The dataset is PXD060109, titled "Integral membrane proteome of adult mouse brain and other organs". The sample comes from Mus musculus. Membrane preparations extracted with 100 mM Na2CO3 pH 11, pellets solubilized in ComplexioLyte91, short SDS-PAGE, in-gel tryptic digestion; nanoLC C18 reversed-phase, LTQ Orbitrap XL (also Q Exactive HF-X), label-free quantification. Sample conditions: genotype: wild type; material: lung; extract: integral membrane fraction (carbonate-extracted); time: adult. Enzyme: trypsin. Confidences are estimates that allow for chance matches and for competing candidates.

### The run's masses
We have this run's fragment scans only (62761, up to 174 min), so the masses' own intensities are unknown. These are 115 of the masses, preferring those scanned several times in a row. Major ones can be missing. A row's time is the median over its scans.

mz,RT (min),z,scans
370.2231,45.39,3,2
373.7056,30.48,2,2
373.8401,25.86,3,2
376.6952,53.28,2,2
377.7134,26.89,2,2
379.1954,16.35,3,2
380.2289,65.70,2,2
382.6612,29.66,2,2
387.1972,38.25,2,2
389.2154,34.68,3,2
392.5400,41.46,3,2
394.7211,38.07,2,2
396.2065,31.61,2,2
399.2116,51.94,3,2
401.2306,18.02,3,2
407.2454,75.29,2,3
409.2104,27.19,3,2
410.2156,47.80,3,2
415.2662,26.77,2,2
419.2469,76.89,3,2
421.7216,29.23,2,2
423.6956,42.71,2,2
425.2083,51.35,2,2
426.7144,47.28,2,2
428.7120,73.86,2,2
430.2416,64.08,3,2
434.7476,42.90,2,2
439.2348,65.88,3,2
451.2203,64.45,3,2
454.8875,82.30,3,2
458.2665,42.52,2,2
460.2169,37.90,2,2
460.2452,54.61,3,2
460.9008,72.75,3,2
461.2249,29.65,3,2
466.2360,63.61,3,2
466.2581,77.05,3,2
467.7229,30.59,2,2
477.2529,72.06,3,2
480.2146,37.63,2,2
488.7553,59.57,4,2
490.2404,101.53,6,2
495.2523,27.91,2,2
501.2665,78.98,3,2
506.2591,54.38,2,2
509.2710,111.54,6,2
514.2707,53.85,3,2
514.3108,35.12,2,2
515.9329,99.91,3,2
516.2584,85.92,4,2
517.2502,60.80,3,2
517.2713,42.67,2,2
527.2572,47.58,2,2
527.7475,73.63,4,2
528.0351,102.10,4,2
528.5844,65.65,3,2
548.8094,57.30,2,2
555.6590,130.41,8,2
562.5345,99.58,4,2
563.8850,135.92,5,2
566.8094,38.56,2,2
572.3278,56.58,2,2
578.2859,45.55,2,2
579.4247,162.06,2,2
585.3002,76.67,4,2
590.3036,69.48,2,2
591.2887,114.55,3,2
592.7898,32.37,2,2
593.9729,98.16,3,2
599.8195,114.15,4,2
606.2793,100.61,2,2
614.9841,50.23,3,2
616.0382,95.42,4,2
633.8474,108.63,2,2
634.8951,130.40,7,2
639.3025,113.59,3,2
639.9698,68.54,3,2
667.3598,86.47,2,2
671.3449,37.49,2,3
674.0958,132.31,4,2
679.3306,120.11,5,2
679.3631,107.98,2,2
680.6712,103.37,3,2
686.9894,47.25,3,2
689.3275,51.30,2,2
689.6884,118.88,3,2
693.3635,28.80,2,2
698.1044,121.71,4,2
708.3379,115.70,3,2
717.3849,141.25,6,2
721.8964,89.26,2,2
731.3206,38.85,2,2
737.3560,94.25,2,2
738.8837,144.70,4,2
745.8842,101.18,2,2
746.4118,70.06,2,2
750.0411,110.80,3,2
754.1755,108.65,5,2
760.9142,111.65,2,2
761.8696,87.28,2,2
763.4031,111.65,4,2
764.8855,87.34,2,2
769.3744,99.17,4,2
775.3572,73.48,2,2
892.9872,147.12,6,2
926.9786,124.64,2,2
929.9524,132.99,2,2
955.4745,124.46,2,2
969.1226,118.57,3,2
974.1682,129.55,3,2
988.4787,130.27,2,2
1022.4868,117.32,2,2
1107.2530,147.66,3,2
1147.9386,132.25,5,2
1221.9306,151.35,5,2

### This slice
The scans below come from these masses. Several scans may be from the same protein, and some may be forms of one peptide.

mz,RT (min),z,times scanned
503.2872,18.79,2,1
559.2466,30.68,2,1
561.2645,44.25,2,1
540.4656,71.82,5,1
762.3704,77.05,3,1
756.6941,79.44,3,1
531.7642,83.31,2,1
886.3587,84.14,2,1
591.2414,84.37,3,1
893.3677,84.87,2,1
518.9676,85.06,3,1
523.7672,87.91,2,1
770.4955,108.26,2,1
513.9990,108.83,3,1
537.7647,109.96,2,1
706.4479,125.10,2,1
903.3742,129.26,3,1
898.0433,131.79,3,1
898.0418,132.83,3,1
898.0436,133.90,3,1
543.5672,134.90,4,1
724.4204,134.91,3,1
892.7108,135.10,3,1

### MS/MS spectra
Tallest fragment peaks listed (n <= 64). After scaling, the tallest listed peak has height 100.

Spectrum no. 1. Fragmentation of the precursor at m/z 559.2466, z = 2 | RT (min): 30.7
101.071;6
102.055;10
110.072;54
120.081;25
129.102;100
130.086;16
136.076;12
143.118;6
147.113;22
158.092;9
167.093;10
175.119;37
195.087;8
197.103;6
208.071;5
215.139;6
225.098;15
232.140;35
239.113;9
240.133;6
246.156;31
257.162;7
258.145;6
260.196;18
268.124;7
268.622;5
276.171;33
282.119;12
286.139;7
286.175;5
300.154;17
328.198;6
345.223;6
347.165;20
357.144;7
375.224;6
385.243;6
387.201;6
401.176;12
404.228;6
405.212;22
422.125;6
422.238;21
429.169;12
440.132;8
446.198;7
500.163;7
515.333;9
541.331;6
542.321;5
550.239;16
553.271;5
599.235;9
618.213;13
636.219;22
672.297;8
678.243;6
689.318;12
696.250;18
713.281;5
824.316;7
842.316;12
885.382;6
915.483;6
Proposed sequence: FKENVEDGR + an aluminium ion in place of three protons (+23.958 Da) (site open) (90%)
Annotated peaks: 102.06 is immonium E; 120.08 is immonium F; 158.09 is y_1-NH3; 175.12 is y_1; 232.14 is y_2; 276.17 is b_2; 347.17 is y_3; 357.14 is y_6++; 387.20 is b_3-H2O; 405.21 is b_3; 500.16 is y_4; 550.24 is precursor-H2O++; 599.24 is y_5; 696.25 is y_6-NH3; 713.28 is y_6; 824.32 is y_7-H2O; 842.32 is y_7

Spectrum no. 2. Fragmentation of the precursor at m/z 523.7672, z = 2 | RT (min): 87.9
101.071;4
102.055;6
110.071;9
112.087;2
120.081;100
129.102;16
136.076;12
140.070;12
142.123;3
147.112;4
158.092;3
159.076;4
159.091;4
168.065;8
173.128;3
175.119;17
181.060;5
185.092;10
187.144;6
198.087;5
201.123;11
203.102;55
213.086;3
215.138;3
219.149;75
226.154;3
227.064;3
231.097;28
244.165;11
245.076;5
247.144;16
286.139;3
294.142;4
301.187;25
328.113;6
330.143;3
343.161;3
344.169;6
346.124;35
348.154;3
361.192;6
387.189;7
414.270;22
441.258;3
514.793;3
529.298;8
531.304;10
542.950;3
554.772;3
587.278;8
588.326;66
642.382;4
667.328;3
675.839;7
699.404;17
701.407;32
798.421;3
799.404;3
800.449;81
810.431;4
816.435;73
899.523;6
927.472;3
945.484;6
Proposed sequence: TEDIGGLWR (99%)
Annotated peaks: 102.06 is immonium E; 112.09 is immonium R-NH3; 158.09 is y_1-NH3; 159.09 is immonium W; 175.12 is y_1; 203.10 is a_2; 213.09 is b_2-H2O; 231.10 is b_2; 286.14 is int(DIG); 328.11 is b_3-H2O; 343.16 is int(DIGG); 344.17 is y_2-NH3; 346.12 is b_3; 531.30 is y_4; 588.33 is y_5; 701.41 is y_6; 798.42 is y_7-H2O; 799.40 is y_7-NH3; 816.44 is y_7; 927.47 is y_8-H2O; 945.48 is y_8
Probable second peptide in the scan: FVTGLDIGPK/2 at m/z 523.80, with 147.11 is y_1; 244.17 is y_2; 247.14 is b_2; 301.19 is y_3; 414.27 is y_4; 529.30 is y_5; 642.38 is y_6; 699.40 is y_7; 800.45 is y_8; 899.52 is y_9

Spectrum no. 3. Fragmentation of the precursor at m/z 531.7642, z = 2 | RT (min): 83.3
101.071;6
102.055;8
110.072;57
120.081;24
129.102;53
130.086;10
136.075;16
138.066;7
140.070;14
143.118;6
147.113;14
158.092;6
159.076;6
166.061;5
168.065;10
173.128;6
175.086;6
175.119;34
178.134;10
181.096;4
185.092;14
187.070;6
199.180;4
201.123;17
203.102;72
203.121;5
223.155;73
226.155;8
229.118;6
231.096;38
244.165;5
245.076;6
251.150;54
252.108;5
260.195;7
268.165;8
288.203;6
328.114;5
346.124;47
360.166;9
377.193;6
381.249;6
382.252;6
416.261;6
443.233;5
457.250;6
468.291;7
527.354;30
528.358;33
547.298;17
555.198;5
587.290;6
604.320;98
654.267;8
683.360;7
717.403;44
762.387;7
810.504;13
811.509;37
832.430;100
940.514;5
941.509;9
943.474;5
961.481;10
Against scan 2, the neutral mass is about 15.99 Da heavier. Shared peaks include that scan's b_2, b_3 and y_1. Shifted by that mass: that scan's y_4 to 547.30, y_5 to 604.32, y_6 to 717.40, y_7 to 832.43, y_8 to 961.48.
Proposed sequence: TEDIGGLW[+15.9949]R (90%)
Annotated peaks: 102.06 is immonium E; 158.09 is y_1-NH3; 175.12 is y_1; 201.12 is int(DI-CO); 203.10 is a_2; 229.12 is int(DI); 231.10 is b_2; 245.08 is int(ED); 328.11 is b_3-H2O; 346.12 is b_3; 360.17 is y_2-NH3; 377.19 is y_2; 547.30 is y_4; 587.29 is y_5-NH3; 604.32 is y_5; 717.40 is y_6; 832.43 is y_7; 961.48 is y_8

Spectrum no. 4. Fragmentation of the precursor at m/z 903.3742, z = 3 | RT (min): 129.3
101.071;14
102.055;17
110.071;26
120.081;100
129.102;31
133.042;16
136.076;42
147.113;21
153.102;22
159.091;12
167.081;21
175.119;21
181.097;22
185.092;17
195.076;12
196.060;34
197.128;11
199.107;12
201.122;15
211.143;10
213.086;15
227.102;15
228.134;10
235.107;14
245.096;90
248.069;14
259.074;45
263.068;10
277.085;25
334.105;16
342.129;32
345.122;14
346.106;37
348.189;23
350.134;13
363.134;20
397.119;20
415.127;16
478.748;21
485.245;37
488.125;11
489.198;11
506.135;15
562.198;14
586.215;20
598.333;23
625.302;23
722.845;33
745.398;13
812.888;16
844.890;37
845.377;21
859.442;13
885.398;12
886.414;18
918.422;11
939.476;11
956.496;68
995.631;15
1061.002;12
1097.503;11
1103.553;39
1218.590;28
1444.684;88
Proposed sequence: EM[+15.9949]SC[+57.0215]FSDFPM[+15.9949]PEDFPNFLHNSK (99%)
Annotated peaks: 102.06 is a_1; 110.07 is immonium H; 120.08 is immonium F; 129.10 is y_1-H2O; 133.04 is immonium C(cam); 147.11 is y_1; 199.11 is int(PE-CO); 213.09 is b_2-CH4SO; 227.10 is int(PE); 235.11 is int(FS); 245.10 is int(PM[+15.9949]); 248.07 is int(SC[+57.0215]); 259.07 is b_2-H2O; 277.09 is b_2; 342.13 is int(PED); 346.11 is b_3-H2O; 348.19 is y_3; 350.13 is int(FSD); 478.75 is y_8++; 485.25 is y_4; 489.20 is int(PEDF); 506.14 is b_4-H2O; 586.22 is int(PM[+15.9949]PED); 598.33 is y_5; 722.85 is y_12++; 745.40 is y_6; 812.89 is y_14-CH4SO++; 844.89 is y_14++; 859.44 is y_7; 918.42 is y_15++; 939.48 is y_8-NH3; 956.50 is y_8; 1103.55 is y_9; 1218.59 is y_10; 1444.68 is y_12

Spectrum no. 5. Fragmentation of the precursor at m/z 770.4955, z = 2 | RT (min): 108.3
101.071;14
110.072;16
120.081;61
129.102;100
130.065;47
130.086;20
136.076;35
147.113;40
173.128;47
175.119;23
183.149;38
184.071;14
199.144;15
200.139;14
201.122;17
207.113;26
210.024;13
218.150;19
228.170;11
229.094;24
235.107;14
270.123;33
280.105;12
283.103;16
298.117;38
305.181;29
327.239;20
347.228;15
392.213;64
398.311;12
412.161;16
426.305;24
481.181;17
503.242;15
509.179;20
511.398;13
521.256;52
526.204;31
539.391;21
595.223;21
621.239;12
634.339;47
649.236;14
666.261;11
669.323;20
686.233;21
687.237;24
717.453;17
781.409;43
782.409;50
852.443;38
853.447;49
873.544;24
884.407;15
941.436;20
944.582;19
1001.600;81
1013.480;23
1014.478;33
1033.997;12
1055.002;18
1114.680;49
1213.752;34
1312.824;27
Proposed sequence: KVVVIGAGVSGLISLK (99%)
Annotated peaks: 129.10 is y_1-H2O; 130.09 is y_1-NH3; 147.11 is y_1; 228.17 is b_2; 327.24 is b_3; 347.23 is y_3; 398.31 is a_4; 426.31 is b_4; 511.40 is a_5; 539.39 is b_5; 717.45 is y_7; 873.54 is y_9; 944.58 is y_10; 1001.60 is y_11; 1114.68 is y_12; 1213.75 is y_13; 1312.82 is y_14

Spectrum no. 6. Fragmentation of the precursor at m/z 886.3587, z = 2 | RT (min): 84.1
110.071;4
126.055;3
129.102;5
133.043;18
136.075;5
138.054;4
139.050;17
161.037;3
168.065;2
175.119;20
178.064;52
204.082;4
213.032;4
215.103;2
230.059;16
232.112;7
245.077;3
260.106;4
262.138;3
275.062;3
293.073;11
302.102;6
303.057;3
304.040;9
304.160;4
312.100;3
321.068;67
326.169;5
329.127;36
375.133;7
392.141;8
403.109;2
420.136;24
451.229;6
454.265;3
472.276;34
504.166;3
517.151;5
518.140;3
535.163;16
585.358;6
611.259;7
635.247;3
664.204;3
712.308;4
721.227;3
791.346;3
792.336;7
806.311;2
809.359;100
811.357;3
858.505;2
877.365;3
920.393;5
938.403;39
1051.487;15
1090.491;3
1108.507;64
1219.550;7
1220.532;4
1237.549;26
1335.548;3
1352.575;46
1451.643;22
Proposed sequence: C[+57.0215]C[+57.0215]VDEGLEPTC[+57.0215]FER (99%)
Annotated peaks: 133.04 is a_1; 175.12 is y_1; 215.10 is int(VD); 232.11 is int(C[+57.0215]V-CO); 245.08 is int(DE); 260.11 is int(C[+57.0215]V); 293.07 is a_2; 303.06 is b_2-H2O; 304.16 is y_2; 321.07 is b_2; 375.13 is int(C[+57.0215]VD); 392.14 is a_3; 420.14 is b_3; 451.23 is y_3; 517.15 is b_4-H2O; 535.16 is b_4; 611.26 is y_4; 635.25 is int(PTC[+57.0215]FE); 664.20 is b_5; 712.31 is y_5; 721.23 is b_6; 791.35 is y_6-H2O; 792.34 is y_6-NH3; 809.36 is y_6; 920.39 is y_7-H2O; 938.40 is y_7; 1051.49 is y_8; 1090.49 is y_9-H2O; 1108.51 is y_9; 1219.55 is y_10-H2O; 1220.53 is y_10-NH3; 1237.55 is y_10; 1335.55 is y_11-NH3; 1352.58 is y_11; 1451.64 is y_12

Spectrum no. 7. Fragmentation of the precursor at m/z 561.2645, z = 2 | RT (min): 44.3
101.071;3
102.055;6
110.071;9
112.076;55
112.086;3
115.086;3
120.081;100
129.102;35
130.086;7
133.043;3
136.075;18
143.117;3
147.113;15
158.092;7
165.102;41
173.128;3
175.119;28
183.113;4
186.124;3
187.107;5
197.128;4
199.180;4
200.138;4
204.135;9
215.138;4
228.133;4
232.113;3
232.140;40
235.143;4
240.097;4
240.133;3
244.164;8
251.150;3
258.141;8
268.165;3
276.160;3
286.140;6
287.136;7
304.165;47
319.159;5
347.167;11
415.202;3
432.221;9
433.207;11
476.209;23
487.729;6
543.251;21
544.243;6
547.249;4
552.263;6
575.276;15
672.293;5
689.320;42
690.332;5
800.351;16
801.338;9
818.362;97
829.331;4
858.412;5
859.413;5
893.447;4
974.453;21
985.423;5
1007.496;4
Against scan 1, this peptide measures about 4.04 Da heavier. The peaks in common include scan 1's y_1, y_2 and y_3.
Proposed sequence: FK[+27.9949]ENVEDGR (90%)
Annotated peaks: 102.06 is immonium E; 112.09 is immonium R-NH3; 120.08 is immonium F; 158.09 is y_1-NH3; 175.12 is y_1; 232.14 is y_2; 286.14 is int(K[+27.9949]E); 287.14 is b_2-NH3; 304.17 is b_2; 347.17 is y_3; 433.21 is b_3; 476.21 is y_4; 487.73 is y_8++; 547.25 is b_4; 552.26 is precursor-H2O++; 575.28 is y_5; 672.29 is y_6-NH3; 689.32 is y_6; 800.35 is y_7-H2O; 801.34 is y_7-NH3; 818.36 is y_7; 974.45 is y_8

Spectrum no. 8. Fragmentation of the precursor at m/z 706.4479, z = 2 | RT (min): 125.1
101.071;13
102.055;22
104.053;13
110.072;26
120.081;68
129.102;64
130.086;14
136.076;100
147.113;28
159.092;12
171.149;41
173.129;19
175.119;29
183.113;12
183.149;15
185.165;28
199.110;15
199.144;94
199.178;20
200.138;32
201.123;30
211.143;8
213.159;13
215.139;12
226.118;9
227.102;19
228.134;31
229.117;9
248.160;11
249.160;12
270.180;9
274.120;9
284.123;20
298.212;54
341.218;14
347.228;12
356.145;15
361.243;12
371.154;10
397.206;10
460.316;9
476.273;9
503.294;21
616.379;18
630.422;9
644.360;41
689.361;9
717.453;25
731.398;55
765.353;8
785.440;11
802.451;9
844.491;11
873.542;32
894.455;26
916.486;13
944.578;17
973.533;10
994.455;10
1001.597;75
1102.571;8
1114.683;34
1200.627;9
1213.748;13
Relative to scan 5, this peptide measures about 128.10 Da lighter. Recurring here: scan 5's y_1, y_3, y_7, y_9, y_10, y_11, y_12 and y_13. Shifted by that mass: that scan's b_3 to 199.14 (b_2 here), b_4 to 298.21 (b_3 here).
Proposed sequence: VVVIGAGVSGLISLK (99%)
Annotated peaks: 129.10 is y_1-H2O; 130.09 is y_1-NH3; 147.11 is y_1; 171.15 is a_2; 199.14 is b_2; 228.13 is int(AGV); 270.18 is int(VIG); 298.21 is b_3; 341.22 is int(VIGA); 347.23 is y_3; 460.32 is y_4; 630.42 is y_6; 717.45 is y_7; 873.54 is y_9; 944.58 is y_10; 1001.60 is y_11; 1114.68 is y_12; 1213.75 is y_13

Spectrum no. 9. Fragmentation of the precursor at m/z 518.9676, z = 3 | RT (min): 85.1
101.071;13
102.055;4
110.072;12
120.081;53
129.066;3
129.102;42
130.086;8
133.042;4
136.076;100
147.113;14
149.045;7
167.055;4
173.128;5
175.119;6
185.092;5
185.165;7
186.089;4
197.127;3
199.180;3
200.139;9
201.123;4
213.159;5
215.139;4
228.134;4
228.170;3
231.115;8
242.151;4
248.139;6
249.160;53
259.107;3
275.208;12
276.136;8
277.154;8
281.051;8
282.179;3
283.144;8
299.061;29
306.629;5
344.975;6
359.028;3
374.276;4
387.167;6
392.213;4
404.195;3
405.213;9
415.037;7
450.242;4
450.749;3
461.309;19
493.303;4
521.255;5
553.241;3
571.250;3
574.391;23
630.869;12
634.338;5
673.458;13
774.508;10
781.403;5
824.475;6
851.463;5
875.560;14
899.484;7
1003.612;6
Proposed sequence: YIQFQTTVISVKK (99%)
Annotated peaks: 101.07 is immonium Q; 120.08 is immonium F; 129.10 is y_1-H2O; 130.09 is y_1-NH3; 136.08 is immonium Y; 147.11 is y_1; 173.13 is int(TV-CO); 185.17 is int(VI-CO); 201.12 is int(TV); 213.16 is int(VI); 228.17 is int(VK); 242.15 is int(IQ); 248.14 is int(QF-CO); 249.16 is a_2; 275.21 is y_2; 276.14 is int(QF); 277.15 is b_2; 374.28 is y_3; 404.20 is int(QFQ); 405.21 is b_3; 461.31 is y_4; 493.30 is y_9-H2O++; 574.39 is y_5; 630.87 is y_11-H2O++; 673.46 is y_6; 774.51 is y_7; 875.56 is y_8; 1003.61 is y_9

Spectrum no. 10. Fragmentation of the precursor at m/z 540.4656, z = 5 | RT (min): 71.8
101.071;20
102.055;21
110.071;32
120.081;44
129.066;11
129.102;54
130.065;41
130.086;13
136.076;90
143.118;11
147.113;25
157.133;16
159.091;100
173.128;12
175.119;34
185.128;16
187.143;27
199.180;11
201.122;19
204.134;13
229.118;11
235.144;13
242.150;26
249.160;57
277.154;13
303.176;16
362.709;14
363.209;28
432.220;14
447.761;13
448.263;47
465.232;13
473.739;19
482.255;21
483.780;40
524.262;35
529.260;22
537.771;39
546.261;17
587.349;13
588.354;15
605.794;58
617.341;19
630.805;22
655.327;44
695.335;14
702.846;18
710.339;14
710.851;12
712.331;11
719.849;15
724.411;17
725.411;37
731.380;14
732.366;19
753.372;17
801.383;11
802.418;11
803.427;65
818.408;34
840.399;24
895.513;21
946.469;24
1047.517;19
Proposed sequence: KRPDFASSGQWEVYTQSNGKEQR (99%)
Annotated peaks: 101.07 is immonium Q; 102.06 is immonium E; 120.08 is immonium F; 136.08 is immonium Y; 159.09 is immonium W; 175.12 is y_1; 201.12 is int(EV-CO); 229.12 is int(EV); 303.18 is y_2; 432.22 is y_3; 465.23 is b_9-NH3++; 473.74 is b_9++; 524.26 is y_9++; 529.26 is b_10-NH3++; 537.77 is b_10++; 605.79 is y_10++; 617.34 is y_5; 630.81 is b_11++; 655.33 is y_11++; 695.34 is b_12++; 710.85 is y_12-H2O++; 719.85 is y_12++; 731.38 is y_6; 801.38 is y_7-NH3; 802.42 is b_7; 818.41 is y_7; 946.47 is b_9; 1047.52 is y_9

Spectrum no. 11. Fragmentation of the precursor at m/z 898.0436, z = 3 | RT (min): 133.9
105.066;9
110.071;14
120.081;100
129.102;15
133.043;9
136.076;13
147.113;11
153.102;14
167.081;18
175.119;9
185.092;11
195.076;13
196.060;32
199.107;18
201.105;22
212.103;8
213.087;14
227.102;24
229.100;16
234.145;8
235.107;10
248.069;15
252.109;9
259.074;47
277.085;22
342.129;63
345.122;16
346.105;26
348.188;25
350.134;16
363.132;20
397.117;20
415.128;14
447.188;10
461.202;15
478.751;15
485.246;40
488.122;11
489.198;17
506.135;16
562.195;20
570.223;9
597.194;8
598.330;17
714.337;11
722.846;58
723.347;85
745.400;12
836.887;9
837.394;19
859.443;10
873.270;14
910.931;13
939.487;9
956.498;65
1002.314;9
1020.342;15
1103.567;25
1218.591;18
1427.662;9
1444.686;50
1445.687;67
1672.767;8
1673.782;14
Relative to scan 4, the neutral mass is about 15.99 Da lighter. The peaks in common include that scan's y_6, y_7, y_8, y_8++, y_9, y_10, y_12 and y_12++. Moved by the same mass, divided by the ion's charge: scan 4's y_14++ to 836.89.
Proposed sequence: EM[+15.9949]SC[+57.0215]FSDFPMPEDFPNFLHNSK (99%)
Annotated peaks: 110.07 is immonium H; 120.08 is immonium F; 129.10 is y_1-H2O; 133.04 is immonium C(cam); 147.11 is y_1; 199.11 is int(PE-CO); 201.11 is int(PM-CO); 212.10 is int(PN); 213.09 is b_2-CH4SO; 227.10 is int(PE); 229.10 is int(PM); 234.15 is y_2; 235.11 is int(FS); 248.07 is int(SC[+57.0215]); 252.11 is int(HN); 259.07 is b_2-H2O; 277.09 is b_2; 342.13 is int(PED); 346.11 is b_3-H2O; 348.19 is y_3; 350.13 is int(FSD); 447.19 is int(SDFP); 478.75 is y_8++; 485.25 is y_4; 489.20 is int(PEDF); 506.14 is b_4-H2O; 570.22 is int(PMPED); 598.33 is y_5; 714.34 is y_12-NH3++; 722.85 is y_12++; 723.35 is y_12++ iso1; 745.40 is y_6; 836.89 is y_14++; 859.44 is y_7; 873.27 is b_7; 956.50 is y_8; 1020.34 is b_8; 1103.57 is y_9; 1218.59 is y_10; 1427.66 is y_12-NH3; 1444.69 is y_12; 1445.69 is y_12 iso1; 1672.77 is y_14; 1673.78 is y_14 iso1

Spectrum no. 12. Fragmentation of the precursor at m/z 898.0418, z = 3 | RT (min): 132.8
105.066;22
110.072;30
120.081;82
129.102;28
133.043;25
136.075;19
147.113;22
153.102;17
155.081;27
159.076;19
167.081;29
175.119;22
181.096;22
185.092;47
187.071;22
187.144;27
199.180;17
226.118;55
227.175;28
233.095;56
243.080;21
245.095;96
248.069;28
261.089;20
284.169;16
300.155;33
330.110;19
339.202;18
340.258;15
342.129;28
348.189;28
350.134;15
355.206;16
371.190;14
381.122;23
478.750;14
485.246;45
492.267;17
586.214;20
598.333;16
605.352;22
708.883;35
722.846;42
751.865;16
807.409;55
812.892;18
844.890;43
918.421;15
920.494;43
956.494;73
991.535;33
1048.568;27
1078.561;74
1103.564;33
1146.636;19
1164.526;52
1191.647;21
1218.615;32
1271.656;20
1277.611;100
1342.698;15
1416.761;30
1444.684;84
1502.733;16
The same precursor as scan 11. A modification may sit on another residue here, which would move the fragments between the two sites. Recurring here: that scan's y_3, y_4, y_5, y_8, y_8++, y_9, y_12 and y_12++.
Proposed sequence: EMSC[+57.0215]FSDFPM[+15.9949]PEDFPNFLHNSK (90%)
Annotated peaks: 110.07 is immonium H; 120.08 is immonium F; 129.10 is y_1-H2O; 133.04 is immonium C(cam); 147.11 is y_1; 233.10 is a_2; 243.08 is b_2-H2O; 261.09 is b_2; 330.11 is b_3-H2O; 342.13 is int(PED); 348.19 is y_3; 350.13 is int(FSD); 478.75 is y_8++; 485.25 is y_4; 586.21 is int(PM[+15.9949]PED); 598.33 is y_5; 722.85 is y_12++; 812.89 is y_14-CH4SO++; 844.89 is y_14++; 918.42 is y_15++; 956.49 is y_8; 1103.56 is y_9; 1444.68 is y_12

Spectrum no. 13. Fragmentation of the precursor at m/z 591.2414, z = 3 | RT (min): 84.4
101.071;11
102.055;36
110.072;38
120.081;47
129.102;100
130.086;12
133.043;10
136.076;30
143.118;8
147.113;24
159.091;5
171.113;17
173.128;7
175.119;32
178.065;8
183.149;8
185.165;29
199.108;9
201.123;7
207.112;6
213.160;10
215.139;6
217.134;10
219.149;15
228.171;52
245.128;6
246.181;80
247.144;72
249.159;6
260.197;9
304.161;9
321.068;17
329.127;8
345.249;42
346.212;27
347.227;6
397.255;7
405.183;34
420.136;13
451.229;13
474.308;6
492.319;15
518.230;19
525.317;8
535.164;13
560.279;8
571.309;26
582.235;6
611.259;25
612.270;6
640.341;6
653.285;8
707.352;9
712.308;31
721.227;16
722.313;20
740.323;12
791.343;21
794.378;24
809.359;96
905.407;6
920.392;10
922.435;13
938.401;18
Same neutral mass as scan 6, in a different charge state and at about the same time. The peaks in common include scan 6's b_6, y_1, y_2, y_3, y_4, y_5, y_6 and y_7.
Proposed sequence: C[+57.0215]C[+57.0215]VDEGLEPTC[+57.0215]FER (99%)
Annotated peaks: 102.06 is immonium E; 120.08 is immonium F; 133.04 is a_1; 175.12 is y_1; 304.16 is y_2; 321.07 is b_2; 405.18 is y_6++; 420.14 is b_3; 451.23 is y_3; 535.16 is b_4; 611.26 is y_4; 712.31 is y_5; 721.23 is b_6; 791.34 is y_6-H2O; 809.36 is y_6; 920.39 is y_7-H2O; 938.40 is y_7

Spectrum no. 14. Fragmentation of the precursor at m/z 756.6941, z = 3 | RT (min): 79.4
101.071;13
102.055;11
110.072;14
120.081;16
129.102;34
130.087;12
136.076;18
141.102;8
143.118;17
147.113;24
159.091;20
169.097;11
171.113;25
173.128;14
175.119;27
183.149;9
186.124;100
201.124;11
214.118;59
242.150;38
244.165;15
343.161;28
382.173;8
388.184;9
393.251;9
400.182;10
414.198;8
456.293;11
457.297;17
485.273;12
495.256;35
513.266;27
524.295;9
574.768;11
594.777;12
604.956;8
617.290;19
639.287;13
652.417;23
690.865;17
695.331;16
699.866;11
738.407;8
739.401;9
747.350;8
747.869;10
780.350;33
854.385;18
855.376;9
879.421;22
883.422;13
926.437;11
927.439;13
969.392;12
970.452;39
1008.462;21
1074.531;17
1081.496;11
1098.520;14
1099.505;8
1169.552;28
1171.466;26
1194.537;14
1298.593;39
Proposed sequence: KRPDFASSGQWEVYTQSN[-17.0265]GK (30%) or KRPDFASSGQWEVYTQ[-17.0265]SNGK (5%)
Same sequence; the site is what is uncertain.
Annotated peaks for the first candidate: 101.07 is immonium Q; 102.06 is immonium E; 120.08 is immonium F; 129.10 is y_1-H2O; 130.09 is y_1-NH3; 136.08 is immonium Y; 147.11 is y_1; 159.09 is immonium W; 186.12 is y_2-H2O; 388.18 is y_4; 617.29 is y_6; 695.33 is b_12++; 780.35 is y_7; 879.42 is y_8; 1008.46 is y_9; 1074.53 is b_10; 1194.54 is y_10

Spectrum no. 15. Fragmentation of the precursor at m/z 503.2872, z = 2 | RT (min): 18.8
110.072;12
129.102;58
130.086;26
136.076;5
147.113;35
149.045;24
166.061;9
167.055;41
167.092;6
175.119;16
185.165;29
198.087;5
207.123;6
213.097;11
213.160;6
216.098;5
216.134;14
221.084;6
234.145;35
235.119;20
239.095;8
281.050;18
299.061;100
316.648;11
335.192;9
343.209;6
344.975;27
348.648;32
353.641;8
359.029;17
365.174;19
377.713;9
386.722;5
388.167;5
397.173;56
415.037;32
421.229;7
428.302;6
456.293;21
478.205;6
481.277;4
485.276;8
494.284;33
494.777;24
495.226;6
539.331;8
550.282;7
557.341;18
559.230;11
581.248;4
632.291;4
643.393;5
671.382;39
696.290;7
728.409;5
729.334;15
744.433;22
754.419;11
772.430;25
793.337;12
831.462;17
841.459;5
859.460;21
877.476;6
Proposed sequence: RSVITNTSK (99%)
Annotated peaks: 129.10 is y_1-H2O; 130.09 is y_1-NH3; 147.11 is y_1; 216.13 is y_2-H2O; 234.15 is y_2; 335.19 is y_3; 343.21 is b_3; 377.71 is b_7-H2O++; 386.72 is b_7++; 421.23 is b_8-H2O++; 456.29 is b_4; 494.28 is precursor-H2O++; 494.78 is precursor-NH3++; 539.33 is b_5-H2O; 550.28 is y_5; 557.34 is b_5; 643.39 is a_6; 671.38 is b_6; 744.43 is y_7-H2O; 754.42 is b_7-H2O; 772.43 is b_7; 831.46 is y_8-H2O; 841.46 is b_8-H2O; 859.46 is b_8

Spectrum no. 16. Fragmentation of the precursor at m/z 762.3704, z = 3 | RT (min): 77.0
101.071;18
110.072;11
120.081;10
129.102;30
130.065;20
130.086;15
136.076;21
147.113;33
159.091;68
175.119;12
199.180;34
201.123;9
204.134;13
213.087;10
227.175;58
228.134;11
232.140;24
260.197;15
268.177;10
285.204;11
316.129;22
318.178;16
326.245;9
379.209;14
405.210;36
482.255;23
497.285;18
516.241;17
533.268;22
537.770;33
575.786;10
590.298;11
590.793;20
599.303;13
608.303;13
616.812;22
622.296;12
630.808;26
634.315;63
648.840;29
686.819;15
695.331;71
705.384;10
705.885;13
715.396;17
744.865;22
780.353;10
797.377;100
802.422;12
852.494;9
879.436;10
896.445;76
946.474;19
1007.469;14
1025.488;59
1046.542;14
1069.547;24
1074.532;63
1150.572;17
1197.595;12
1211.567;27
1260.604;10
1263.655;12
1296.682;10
Against scan 10, the neutral mass is about 413.20 Da lighter. The peaks in common include that scan's b_7, b_9, b_10++, b_11++ and b_12++. Shifted by that mass: that scan's y_5 to 204.13 (y_2 here), y_6 to 318.18 (y_3 here), y_7 to 405.21 (y_4 here), y_9 to 634.32 (y_6 here).
Proposed sequence: KRPDFASSGQWEVYTQSNGK (99%)
Annotated peaks: 101.07 is immonium Q; 120.08 is immonium F; 129.10 is y_1-H2O; 130.09 is y_1-NH3; 136.08 is immonium Y; 147.11 is y_1; 159.09 is immonium W; 204.13 is y_2; 213.09 is int(PD); 268.18 is b_2-NH3; 285.20 is b_2; 316.13 is int(WE); 318.18 is y_3; 405.21 is y_4; 497.29 is b_4; 516.24 is y_5-NH3; 533.27 is y_5; 537.77 is b_10++; 622.30 is b_11-NH3++; 630.81 is b_11++; 634.32 is y_6; 686.82 is b_12-NH3++; 695.33 is b_12++; 744.87 is b_13++; 780.35 is y_7-NH3; 797.38 is y_7; 802.42 is b_7; 896.45 is y_8; 946.47 is b_9; 1025.49 is y_9; 1046.54 is a_10; 1074.53 is b_10; 1211.57 is y_10; 1260.60 is b_11

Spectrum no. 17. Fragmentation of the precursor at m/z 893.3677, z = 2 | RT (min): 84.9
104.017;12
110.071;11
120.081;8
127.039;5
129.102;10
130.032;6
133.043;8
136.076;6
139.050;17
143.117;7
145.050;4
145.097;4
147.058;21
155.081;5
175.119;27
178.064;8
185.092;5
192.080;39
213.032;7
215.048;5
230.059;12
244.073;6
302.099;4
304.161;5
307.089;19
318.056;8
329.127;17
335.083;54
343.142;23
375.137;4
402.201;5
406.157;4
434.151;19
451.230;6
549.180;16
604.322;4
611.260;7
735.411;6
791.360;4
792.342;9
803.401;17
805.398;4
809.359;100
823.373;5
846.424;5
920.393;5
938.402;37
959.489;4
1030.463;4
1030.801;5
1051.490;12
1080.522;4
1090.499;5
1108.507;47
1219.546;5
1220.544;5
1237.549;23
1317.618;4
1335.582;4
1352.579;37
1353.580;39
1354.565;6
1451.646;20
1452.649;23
Against scan 6, this peptide measures about 14.02 Da heavier. The peaks in common include that scan's y_4, y_6, y_7, y_8, y_9, y_10, y_11 and y_12. Shifted by that mass: scan 6's b_2 to 335.08, b_3 to 434.15, b_4 to 549.18.
Proposed sequence: C[+71.0371]C[+57.0215]VDEGLEPTC[+57.0215]FER (90%)
Annotated peaks: 120.08 is immonium F; 133.04 is immonium C(cam); 147.06 is a_1; 175.12 is y_1; 302.10 is int(DEG); 304.16 is y_2; 307.09 is a_2; 335.08 is b_2; 406.16 is a_3; 434.15 is b_3; 451.23 is y_3; 549.18 is b_4; 611.26 is y_4; 809.36 is y_6; 920.39 is y_7-H2O; 938.40 is y_7; 1051.49 is y_8; 1090.50 is y_9-H2O; 1108.51 is y_9; 1219.55 is y_10-H2O; 1220.54 is y_10-H2O iso1; 1237.55 is y_10; 1352.58 is y_11; 1353.58 is y_11 iso1; 1451.65 is y_12; 1452.65 is y_12 iso1

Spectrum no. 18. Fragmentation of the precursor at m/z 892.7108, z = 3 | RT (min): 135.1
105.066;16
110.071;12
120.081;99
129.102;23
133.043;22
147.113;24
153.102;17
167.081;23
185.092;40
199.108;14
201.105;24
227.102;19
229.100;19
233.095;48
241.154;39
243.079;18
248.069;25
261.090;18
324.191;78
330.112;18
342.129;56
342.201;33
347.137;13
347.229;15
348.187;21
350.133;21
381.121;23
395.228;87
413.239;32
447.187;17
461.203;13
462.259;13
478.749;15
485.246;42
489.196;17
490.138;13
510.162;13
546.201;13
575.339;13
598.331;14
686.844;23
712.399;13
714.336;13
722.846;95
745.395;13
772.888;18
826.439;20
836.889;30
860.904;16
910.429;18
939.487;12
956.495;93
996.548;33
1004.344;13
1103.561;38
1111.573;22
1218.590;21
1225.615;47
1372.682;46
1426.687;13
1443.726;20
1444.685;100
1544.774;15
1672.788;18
Relative to scan 12, the neutral mass is about 15.99 Da lighter. Recurring here: that scan's y_3, y_4, y_5, y_8, y_8++, y_9, y_12 and y_12++. Moved by the same mass, divided by the ion's charge: that scan's y_14++ to 836.89, y_15++ to 910.43.
Proposed sequence: EMSC[+57.0215]FSDFPMPEDFPNFLHNSK (99%)
Annotated peaks: 110.07 is immonium H; 120.08 is immonium F; 129.10 is y_1-H2O; 133.04 is immonium C(cam); 147.11 is y_1; 199.11 is int(PE-CO); 201.11 is int(PM-CO); 227.10 is int(PE); 229.10 is int(PM); 233.10 is a_2; 243.08 is b_2-H2O; 248.07 is int(SC[+57.0215]); 261.09 is b_2; 330.11 is b_3-H2O; 342.13 is int(PED); 348.19 is y_3; 350.13 is int(FSD); 447.19 is int(SDFP); 478.75 is y_8++; 485.25 is y_4; 489.20 is int(PEDF); 490.14 is b_4-H2O; 510.16 is int(C[+57.0215]FSD); 598.33 is y_5; 714.34 is y_12-NH3++; 722.85 is y_12++; 745.40 is y_6; 836.89 is y_14++; 910.43 is y_15++; 956.50 is y_8; 1004.34 is b_8; 1103.56 is y_9; 1218.59 is y_10; 1426.69 is y_12-H2O; 1444.69 is y_12; 1672.79 is y_14

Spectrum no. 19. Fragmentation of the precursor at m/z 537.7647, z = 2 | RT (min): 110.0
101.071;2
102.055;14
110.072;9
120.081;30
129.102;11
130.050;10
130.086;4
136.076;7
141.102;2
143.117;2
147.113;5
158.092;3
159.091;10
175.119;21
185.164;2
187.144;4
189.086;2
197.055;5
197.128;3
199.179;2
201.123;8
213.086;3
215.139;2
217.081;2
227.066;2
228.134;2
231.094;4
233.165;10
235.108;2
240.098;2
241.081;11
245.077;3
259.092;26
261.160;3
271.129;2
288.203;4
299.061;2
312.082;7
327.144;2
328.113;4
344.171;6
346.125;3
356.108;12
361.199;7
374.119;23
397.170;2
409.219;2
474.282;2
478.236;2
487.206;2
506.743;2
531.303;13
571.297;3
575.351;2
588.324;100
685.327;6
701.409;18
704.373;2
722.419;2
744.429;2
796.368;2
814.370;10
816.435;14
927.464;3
Compared with scan 2, the neutral mass is about 27.99 Da heavier. Shared peaks include scan 2's y_1, y_4, y_5, y_6 and y_7. Shifted by that mass: that scan's b_2 to 259.09, b_3 to 374.12.
Proposed sequence: [+27.9949]-TEDIGGLWR (85%) or T[+27.9949]EDIGGLWR (5%)
Same sequence; the site is what is uncertain.
Annotated peaks for the first candidate: 102.06 is a_1; 130.05 is b_1; 158.09 is y_1-NH3; 159.09 is immonium W; 175.12 is y_1; 217.08 is int(ED-CO); 227.07 is int(ED-H2O); 228.13 is int(IGG); 231.09 is a_2; 241.08 is b_2-H2O; 245.08 is int(ED); 259.09 is b_2; 344.17 is y_2-NH3; 346.13 is a_3; 356.11 is b_3-H2O; 361.20 is y_2; 374.12 is b_3; 474.28 is y_3; 487.21 is b_4; 531.30 is y_4; 571.30 is y_5-NH3; 588.32 is y_5; 701.41 is y_6; 816.44 is y_7; 927.46 is y_8-H2O

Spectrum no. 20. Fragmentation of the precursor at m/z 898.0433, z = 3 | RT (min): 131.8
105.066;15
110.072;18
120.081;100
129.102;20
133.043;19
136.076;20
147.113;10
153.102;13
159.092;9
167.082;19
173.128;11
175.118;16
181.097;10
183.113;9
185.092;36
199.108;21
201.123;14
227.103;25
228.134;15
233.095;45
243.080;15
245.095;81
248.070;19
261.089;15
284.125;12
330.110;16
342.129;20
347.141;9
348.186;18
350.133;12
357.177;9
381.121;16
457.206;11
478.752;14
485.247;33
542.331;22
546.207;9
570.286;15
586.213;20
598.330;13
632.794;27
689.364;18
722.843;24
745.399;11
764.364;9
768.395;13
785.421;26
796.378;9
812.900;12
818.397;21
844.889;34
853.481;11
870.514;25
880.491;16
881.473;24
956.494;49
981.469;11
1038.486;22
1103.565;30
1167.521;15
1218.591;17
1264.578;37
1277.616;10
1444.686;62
Same precursor as scan 11, but 2 min earlier. A modification may sit on another residue here, which would move the fragments between the two sites. The peaks in common include scan 11's y_5, y_6, y_8, y_8++, y_9, y_10, y_12 and y_12++.
Proposed sequence: EMSC[+57.0215]FSDFPM[+15.9949]PEDFPNFLHNSK (99%)
Annotated peaks: 110.07 is immonium H; 120.08 is immonium F; 129.10 is y_1-H2O; 133.04 is immonium C(cam); 147.11 is y_1; 233.10 is a_2; 243.08 is b_2-H2O; 261.09 is b_2; 330.11 is b_3-H2O; 342.13 is int(PED); 348.19 is y_3; 350.13 is int(FSD); 478.75 is y_8++; 485.25 is y_4; 598.33 is y_5; 722.84 is y_12++; 745.40 is y_6; 844.89 is y_14++; 956.49 is y_8; 1103.57 is y_9; 1218.59 is y_10; 1444.69 is y_12

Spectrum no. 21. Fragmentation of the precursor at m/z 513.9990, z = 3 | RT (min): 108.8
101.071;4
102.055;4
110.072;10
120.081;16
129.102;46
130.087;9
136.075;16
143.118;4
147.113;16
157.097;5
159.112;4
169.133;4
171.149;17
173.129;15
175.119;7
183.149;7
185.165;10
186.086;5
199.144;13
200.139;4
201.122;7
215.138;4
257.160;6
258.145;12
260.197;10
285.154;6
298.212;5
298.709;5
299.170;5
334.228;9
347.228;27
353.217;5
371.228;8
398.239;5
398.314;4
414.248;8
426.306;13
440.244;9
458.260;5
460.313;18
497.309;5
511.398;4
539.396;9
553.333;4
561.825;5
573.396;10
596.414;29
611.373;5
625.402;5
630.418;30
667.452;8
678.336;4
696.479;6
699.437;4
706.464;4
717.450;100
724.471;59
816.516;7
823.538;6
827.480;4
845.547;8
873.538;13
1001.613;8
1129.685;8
Same neutral mass as scan 5, at another charge. Recurring here: scan 5's b_4, b_5, y_1, y_3, y_7 and y_9.
Proposed sequence: KVVVIGAGVSGLISLK (99%)
Annotated peaks: 129.10 is y_1-H2O; 130.09 is y_1-NH3; 147.11 is y_1; 157.10 is int(GV); 171.15 is int(VV-CO); 173.13 is int(IS-CO); 186.09 is int(GAG); 199.14 is int(VV); 201.12 is int(IS); 258.15 is int(SGL); 260.20 is y_2; 285.15 is int(GAGV); 298.21 is int(VVV); 298.71 is b_6++; 299.17 is int(IGAG); 334.23 is b_7++; 347.23 is y_3; 371.23 is int(SGLI); 398.31 is a_4; 426.31 is b_4; 460.31 is y_4; 511.40 is a_5; 539.40 is b_5; 573.40 is y_5; 596.41 is b_6; 630.42 is y_6; 667.45 is b_7; 696.48 is a_8; 699.44 is y_7-H2O; 706.46 is b_8-H2O; 717.45 is y_7; 724.47 is b_8; 816.52 is y_8; 823.54 is b_9; 873.54 is y_9

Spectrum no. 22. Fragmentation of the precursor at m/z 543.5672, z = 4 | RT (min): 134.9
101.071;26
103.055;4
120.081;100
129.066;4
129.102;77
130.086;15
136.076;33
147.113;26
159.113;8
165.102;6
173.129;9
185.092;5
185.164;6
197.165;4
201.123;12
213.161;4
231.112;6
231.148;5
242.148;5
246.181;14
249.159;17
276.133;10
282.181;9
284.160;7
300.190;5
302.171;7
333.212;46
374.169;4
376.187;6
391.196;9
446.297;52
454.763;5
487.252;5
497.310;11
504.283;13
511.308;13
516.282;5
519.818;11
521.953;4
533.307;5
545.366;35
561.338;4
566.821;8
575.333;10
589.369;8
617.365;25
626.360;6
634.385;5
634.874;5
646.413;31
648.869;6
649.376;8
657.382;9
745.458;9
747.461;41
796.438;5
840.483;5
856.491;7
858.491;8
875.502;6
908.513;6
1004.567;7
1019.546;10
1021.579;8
Proposed sequence: KFDLLKYIQFQTTVISVK (99%)
Annotated peaks: 101.07 is immonium Q; 120.08 is immonium F; 129.10 is y_1-H2O; 130.09 is y_1-NH3; 136.08 is immonium Y; 147.11 is y_1; 173.13 is int(TV-CO); 185.16 is int(VI-CO); 201.12 is int(TV); 213.16 is int(VI); 242.15 is int(IQ); 246.18 is y_2; 249.16 is b_6+++; 276.13 is int(QF); 282.18 is int(VIS-H2O); 284.16 is int(TTV-H2O); 300.19 is int(VIS); 302.17 is int(TTV); 333.21 is y_3; 374.17 is b_3-NH3; 376.19 is int(FDL); 391.20 is b_3; 446.30 is y_4; 454.76 is b_7++; 487.25 is b_4-NH3; 504.28 is b_4; 511.31 is b_8++; 533.31 is int(KYIQ); 545.37 is y_5; 566.82 is b_9-NH3++; 575.33 is b_9++; 589.37 is a_5; 617.37 is b_5; 646.41 is y_6; 648.87 is b_10++; 649.38 is b_10++ iso1; 745.46 is b_6; 747.46 is y_7; 858.49 is y_8-NH3; 908.51 is b_7; 1004.57 is b_8-NH3

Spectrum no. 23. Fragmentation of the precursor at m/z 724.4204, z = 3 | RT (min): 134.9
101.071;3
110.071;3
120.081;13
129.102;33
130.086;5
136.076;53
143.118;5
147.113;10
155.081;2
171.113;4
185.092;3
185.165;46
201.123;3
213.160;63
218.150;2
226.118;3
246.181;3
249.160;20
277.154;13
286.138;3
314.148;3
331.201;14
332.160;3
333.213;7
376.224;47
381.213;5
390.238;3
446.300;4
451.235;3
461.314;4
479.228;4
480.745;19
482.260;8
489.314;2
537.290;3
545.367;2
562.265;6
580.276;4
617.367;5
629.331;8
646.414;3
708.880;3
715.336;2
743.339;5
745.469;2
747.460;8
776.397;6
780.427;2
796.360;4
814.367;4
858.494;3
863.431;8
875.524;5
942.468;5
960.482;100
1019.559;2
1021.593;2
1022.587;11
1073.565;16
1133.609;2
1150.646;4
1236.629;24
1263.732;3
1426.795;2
The same neutral mass as scan 22, in a different charge state and at about the same time. The peaks in common include scan 22's b_5, y_1, y_2, y_3, y_4, y_5, y_6 and y_7.
Proposed sequence: KFDLLKYIQFQTTVISVK (99%)
Annotated peaks: 101.07 is immonium Q; 120.08 is immonium F; 129.10 is y_1-H2O; 130.09 is y_1-NH3; 136.08 is immonium Y; 147.11 is y_1; 246.18 is y_2; 333.21 is y_3; 446.30 is y_4; 545.37 is y_5; 617.37 is b_5; 646.41 is y_6; 747.46 is y_7; 858.49 is y_8-NH3; 875.52 is y_8; 1022.59 is y_9; 1150.65 is y_10; 1263.73 is y_11; 1426.80 is y_12
Probable second peptide in the scan: VLYLPSFFTYAK/2 at m/z 724.89, with 213.16 is b_2; 218.15 is y_2; 376.22 is b_3; 381.21 is y_3; 482.26 is y_4; 629.33 is y_5; 776.40 is y_6; 863.43 is y_7; 960.48 is y_8; 1073.57 is y_9; 1236.63 is y_10

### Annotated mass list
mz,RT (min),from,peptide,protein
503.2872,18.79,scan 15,RSVITNTSK,Fmo2
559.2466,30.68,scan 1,"FKENVEDGR, carrying an aluminium ion in place of three protons (+23.958 Da) at an undetermined site",Fmo2
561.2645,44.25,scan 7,FK[+27.9949]ENVEDGR,Fmo2
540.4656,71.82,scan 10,KRPDFASSGQWEVYTQSNGKEQR,Fmo2
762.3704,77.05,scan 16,KRPDFASSGQWEVYTQSNGK,Fmo2
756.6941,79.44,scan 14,KRPDFASSGQWEVYTQSN[-17.0265]GK (only a guess),"Fmo2, if the peptide is right"
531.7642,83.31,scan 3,TEDIGGLW[+15.9949]R,Fmo2
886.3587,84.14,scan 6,C[+57.0215]C[+57.0215]VDEGLEPTC[+57.0215]FER,Fmo2
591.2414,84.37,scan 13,C[+57.0215]C[+57.0215]VDEGLEPTC[+57.0215]FER,Fmo2
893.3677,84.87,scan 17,C[+71.0371]C[+57.0215]VDEGLEPTC[+57.0215]FER,Fmo2
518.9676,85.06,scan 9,YIQFQTTVISVKK,Fmo2
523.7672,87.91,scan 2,TEDIGGLWR,Fmo2
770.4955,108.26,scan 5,KVVVIGAGVSGLISLK,Fmo2
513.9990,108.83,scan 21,KVVVIGAGVSGLISLK,Fmo2
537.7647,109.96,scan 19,[+27.9949]-TEDIGGLWR (site uncertain),Fmo2
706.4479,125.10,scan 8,VVVIGAGVSGLISLK,Fmo2
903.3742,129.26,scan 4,EM[+15.9949]SC[+57.0215]FSDFPM[+15.9949]PEDFPNFLHNSK,Fmo2
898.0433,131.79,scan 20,EMSC[+57.0215]FSDFPM[+15.9949]PEDFPNFLHNSK,Fmo2
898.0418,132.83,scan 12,EMSC[+57.0215]FSDFPM[+15.9949]PEDFPNFLHNSK,Fmo2
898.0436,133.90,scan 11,EM[+15.9949]SC[+57.0215]FSDFPMPEDFPNFLHNSK,Fmo2
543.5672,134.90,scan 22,KFDLLKYIQFQTTVISVK,Fmo2
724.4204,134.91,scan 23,KFDLLKYIQFQTTVISVK,Fmo2
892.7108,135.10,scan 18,EMSC[+57.0215]FSDFPMPEDFPNFLHNSK,Fmo2

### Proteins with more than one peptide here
- Scans 1, 2, 3, 4, 5, 6, 7, 8, 9, 10, 11, 12, 13, 15, 16, 17, 18, 19, 20, 21, 22 and 23: 11 peptides of Dimethylaniline monooxygenase [N-oxide-forming] 2 (Fmo2, Q8K2I3). These scans cover residues 4-51, 56-86 and 97-137 of its 535 residues. Scan 14 may belong here too.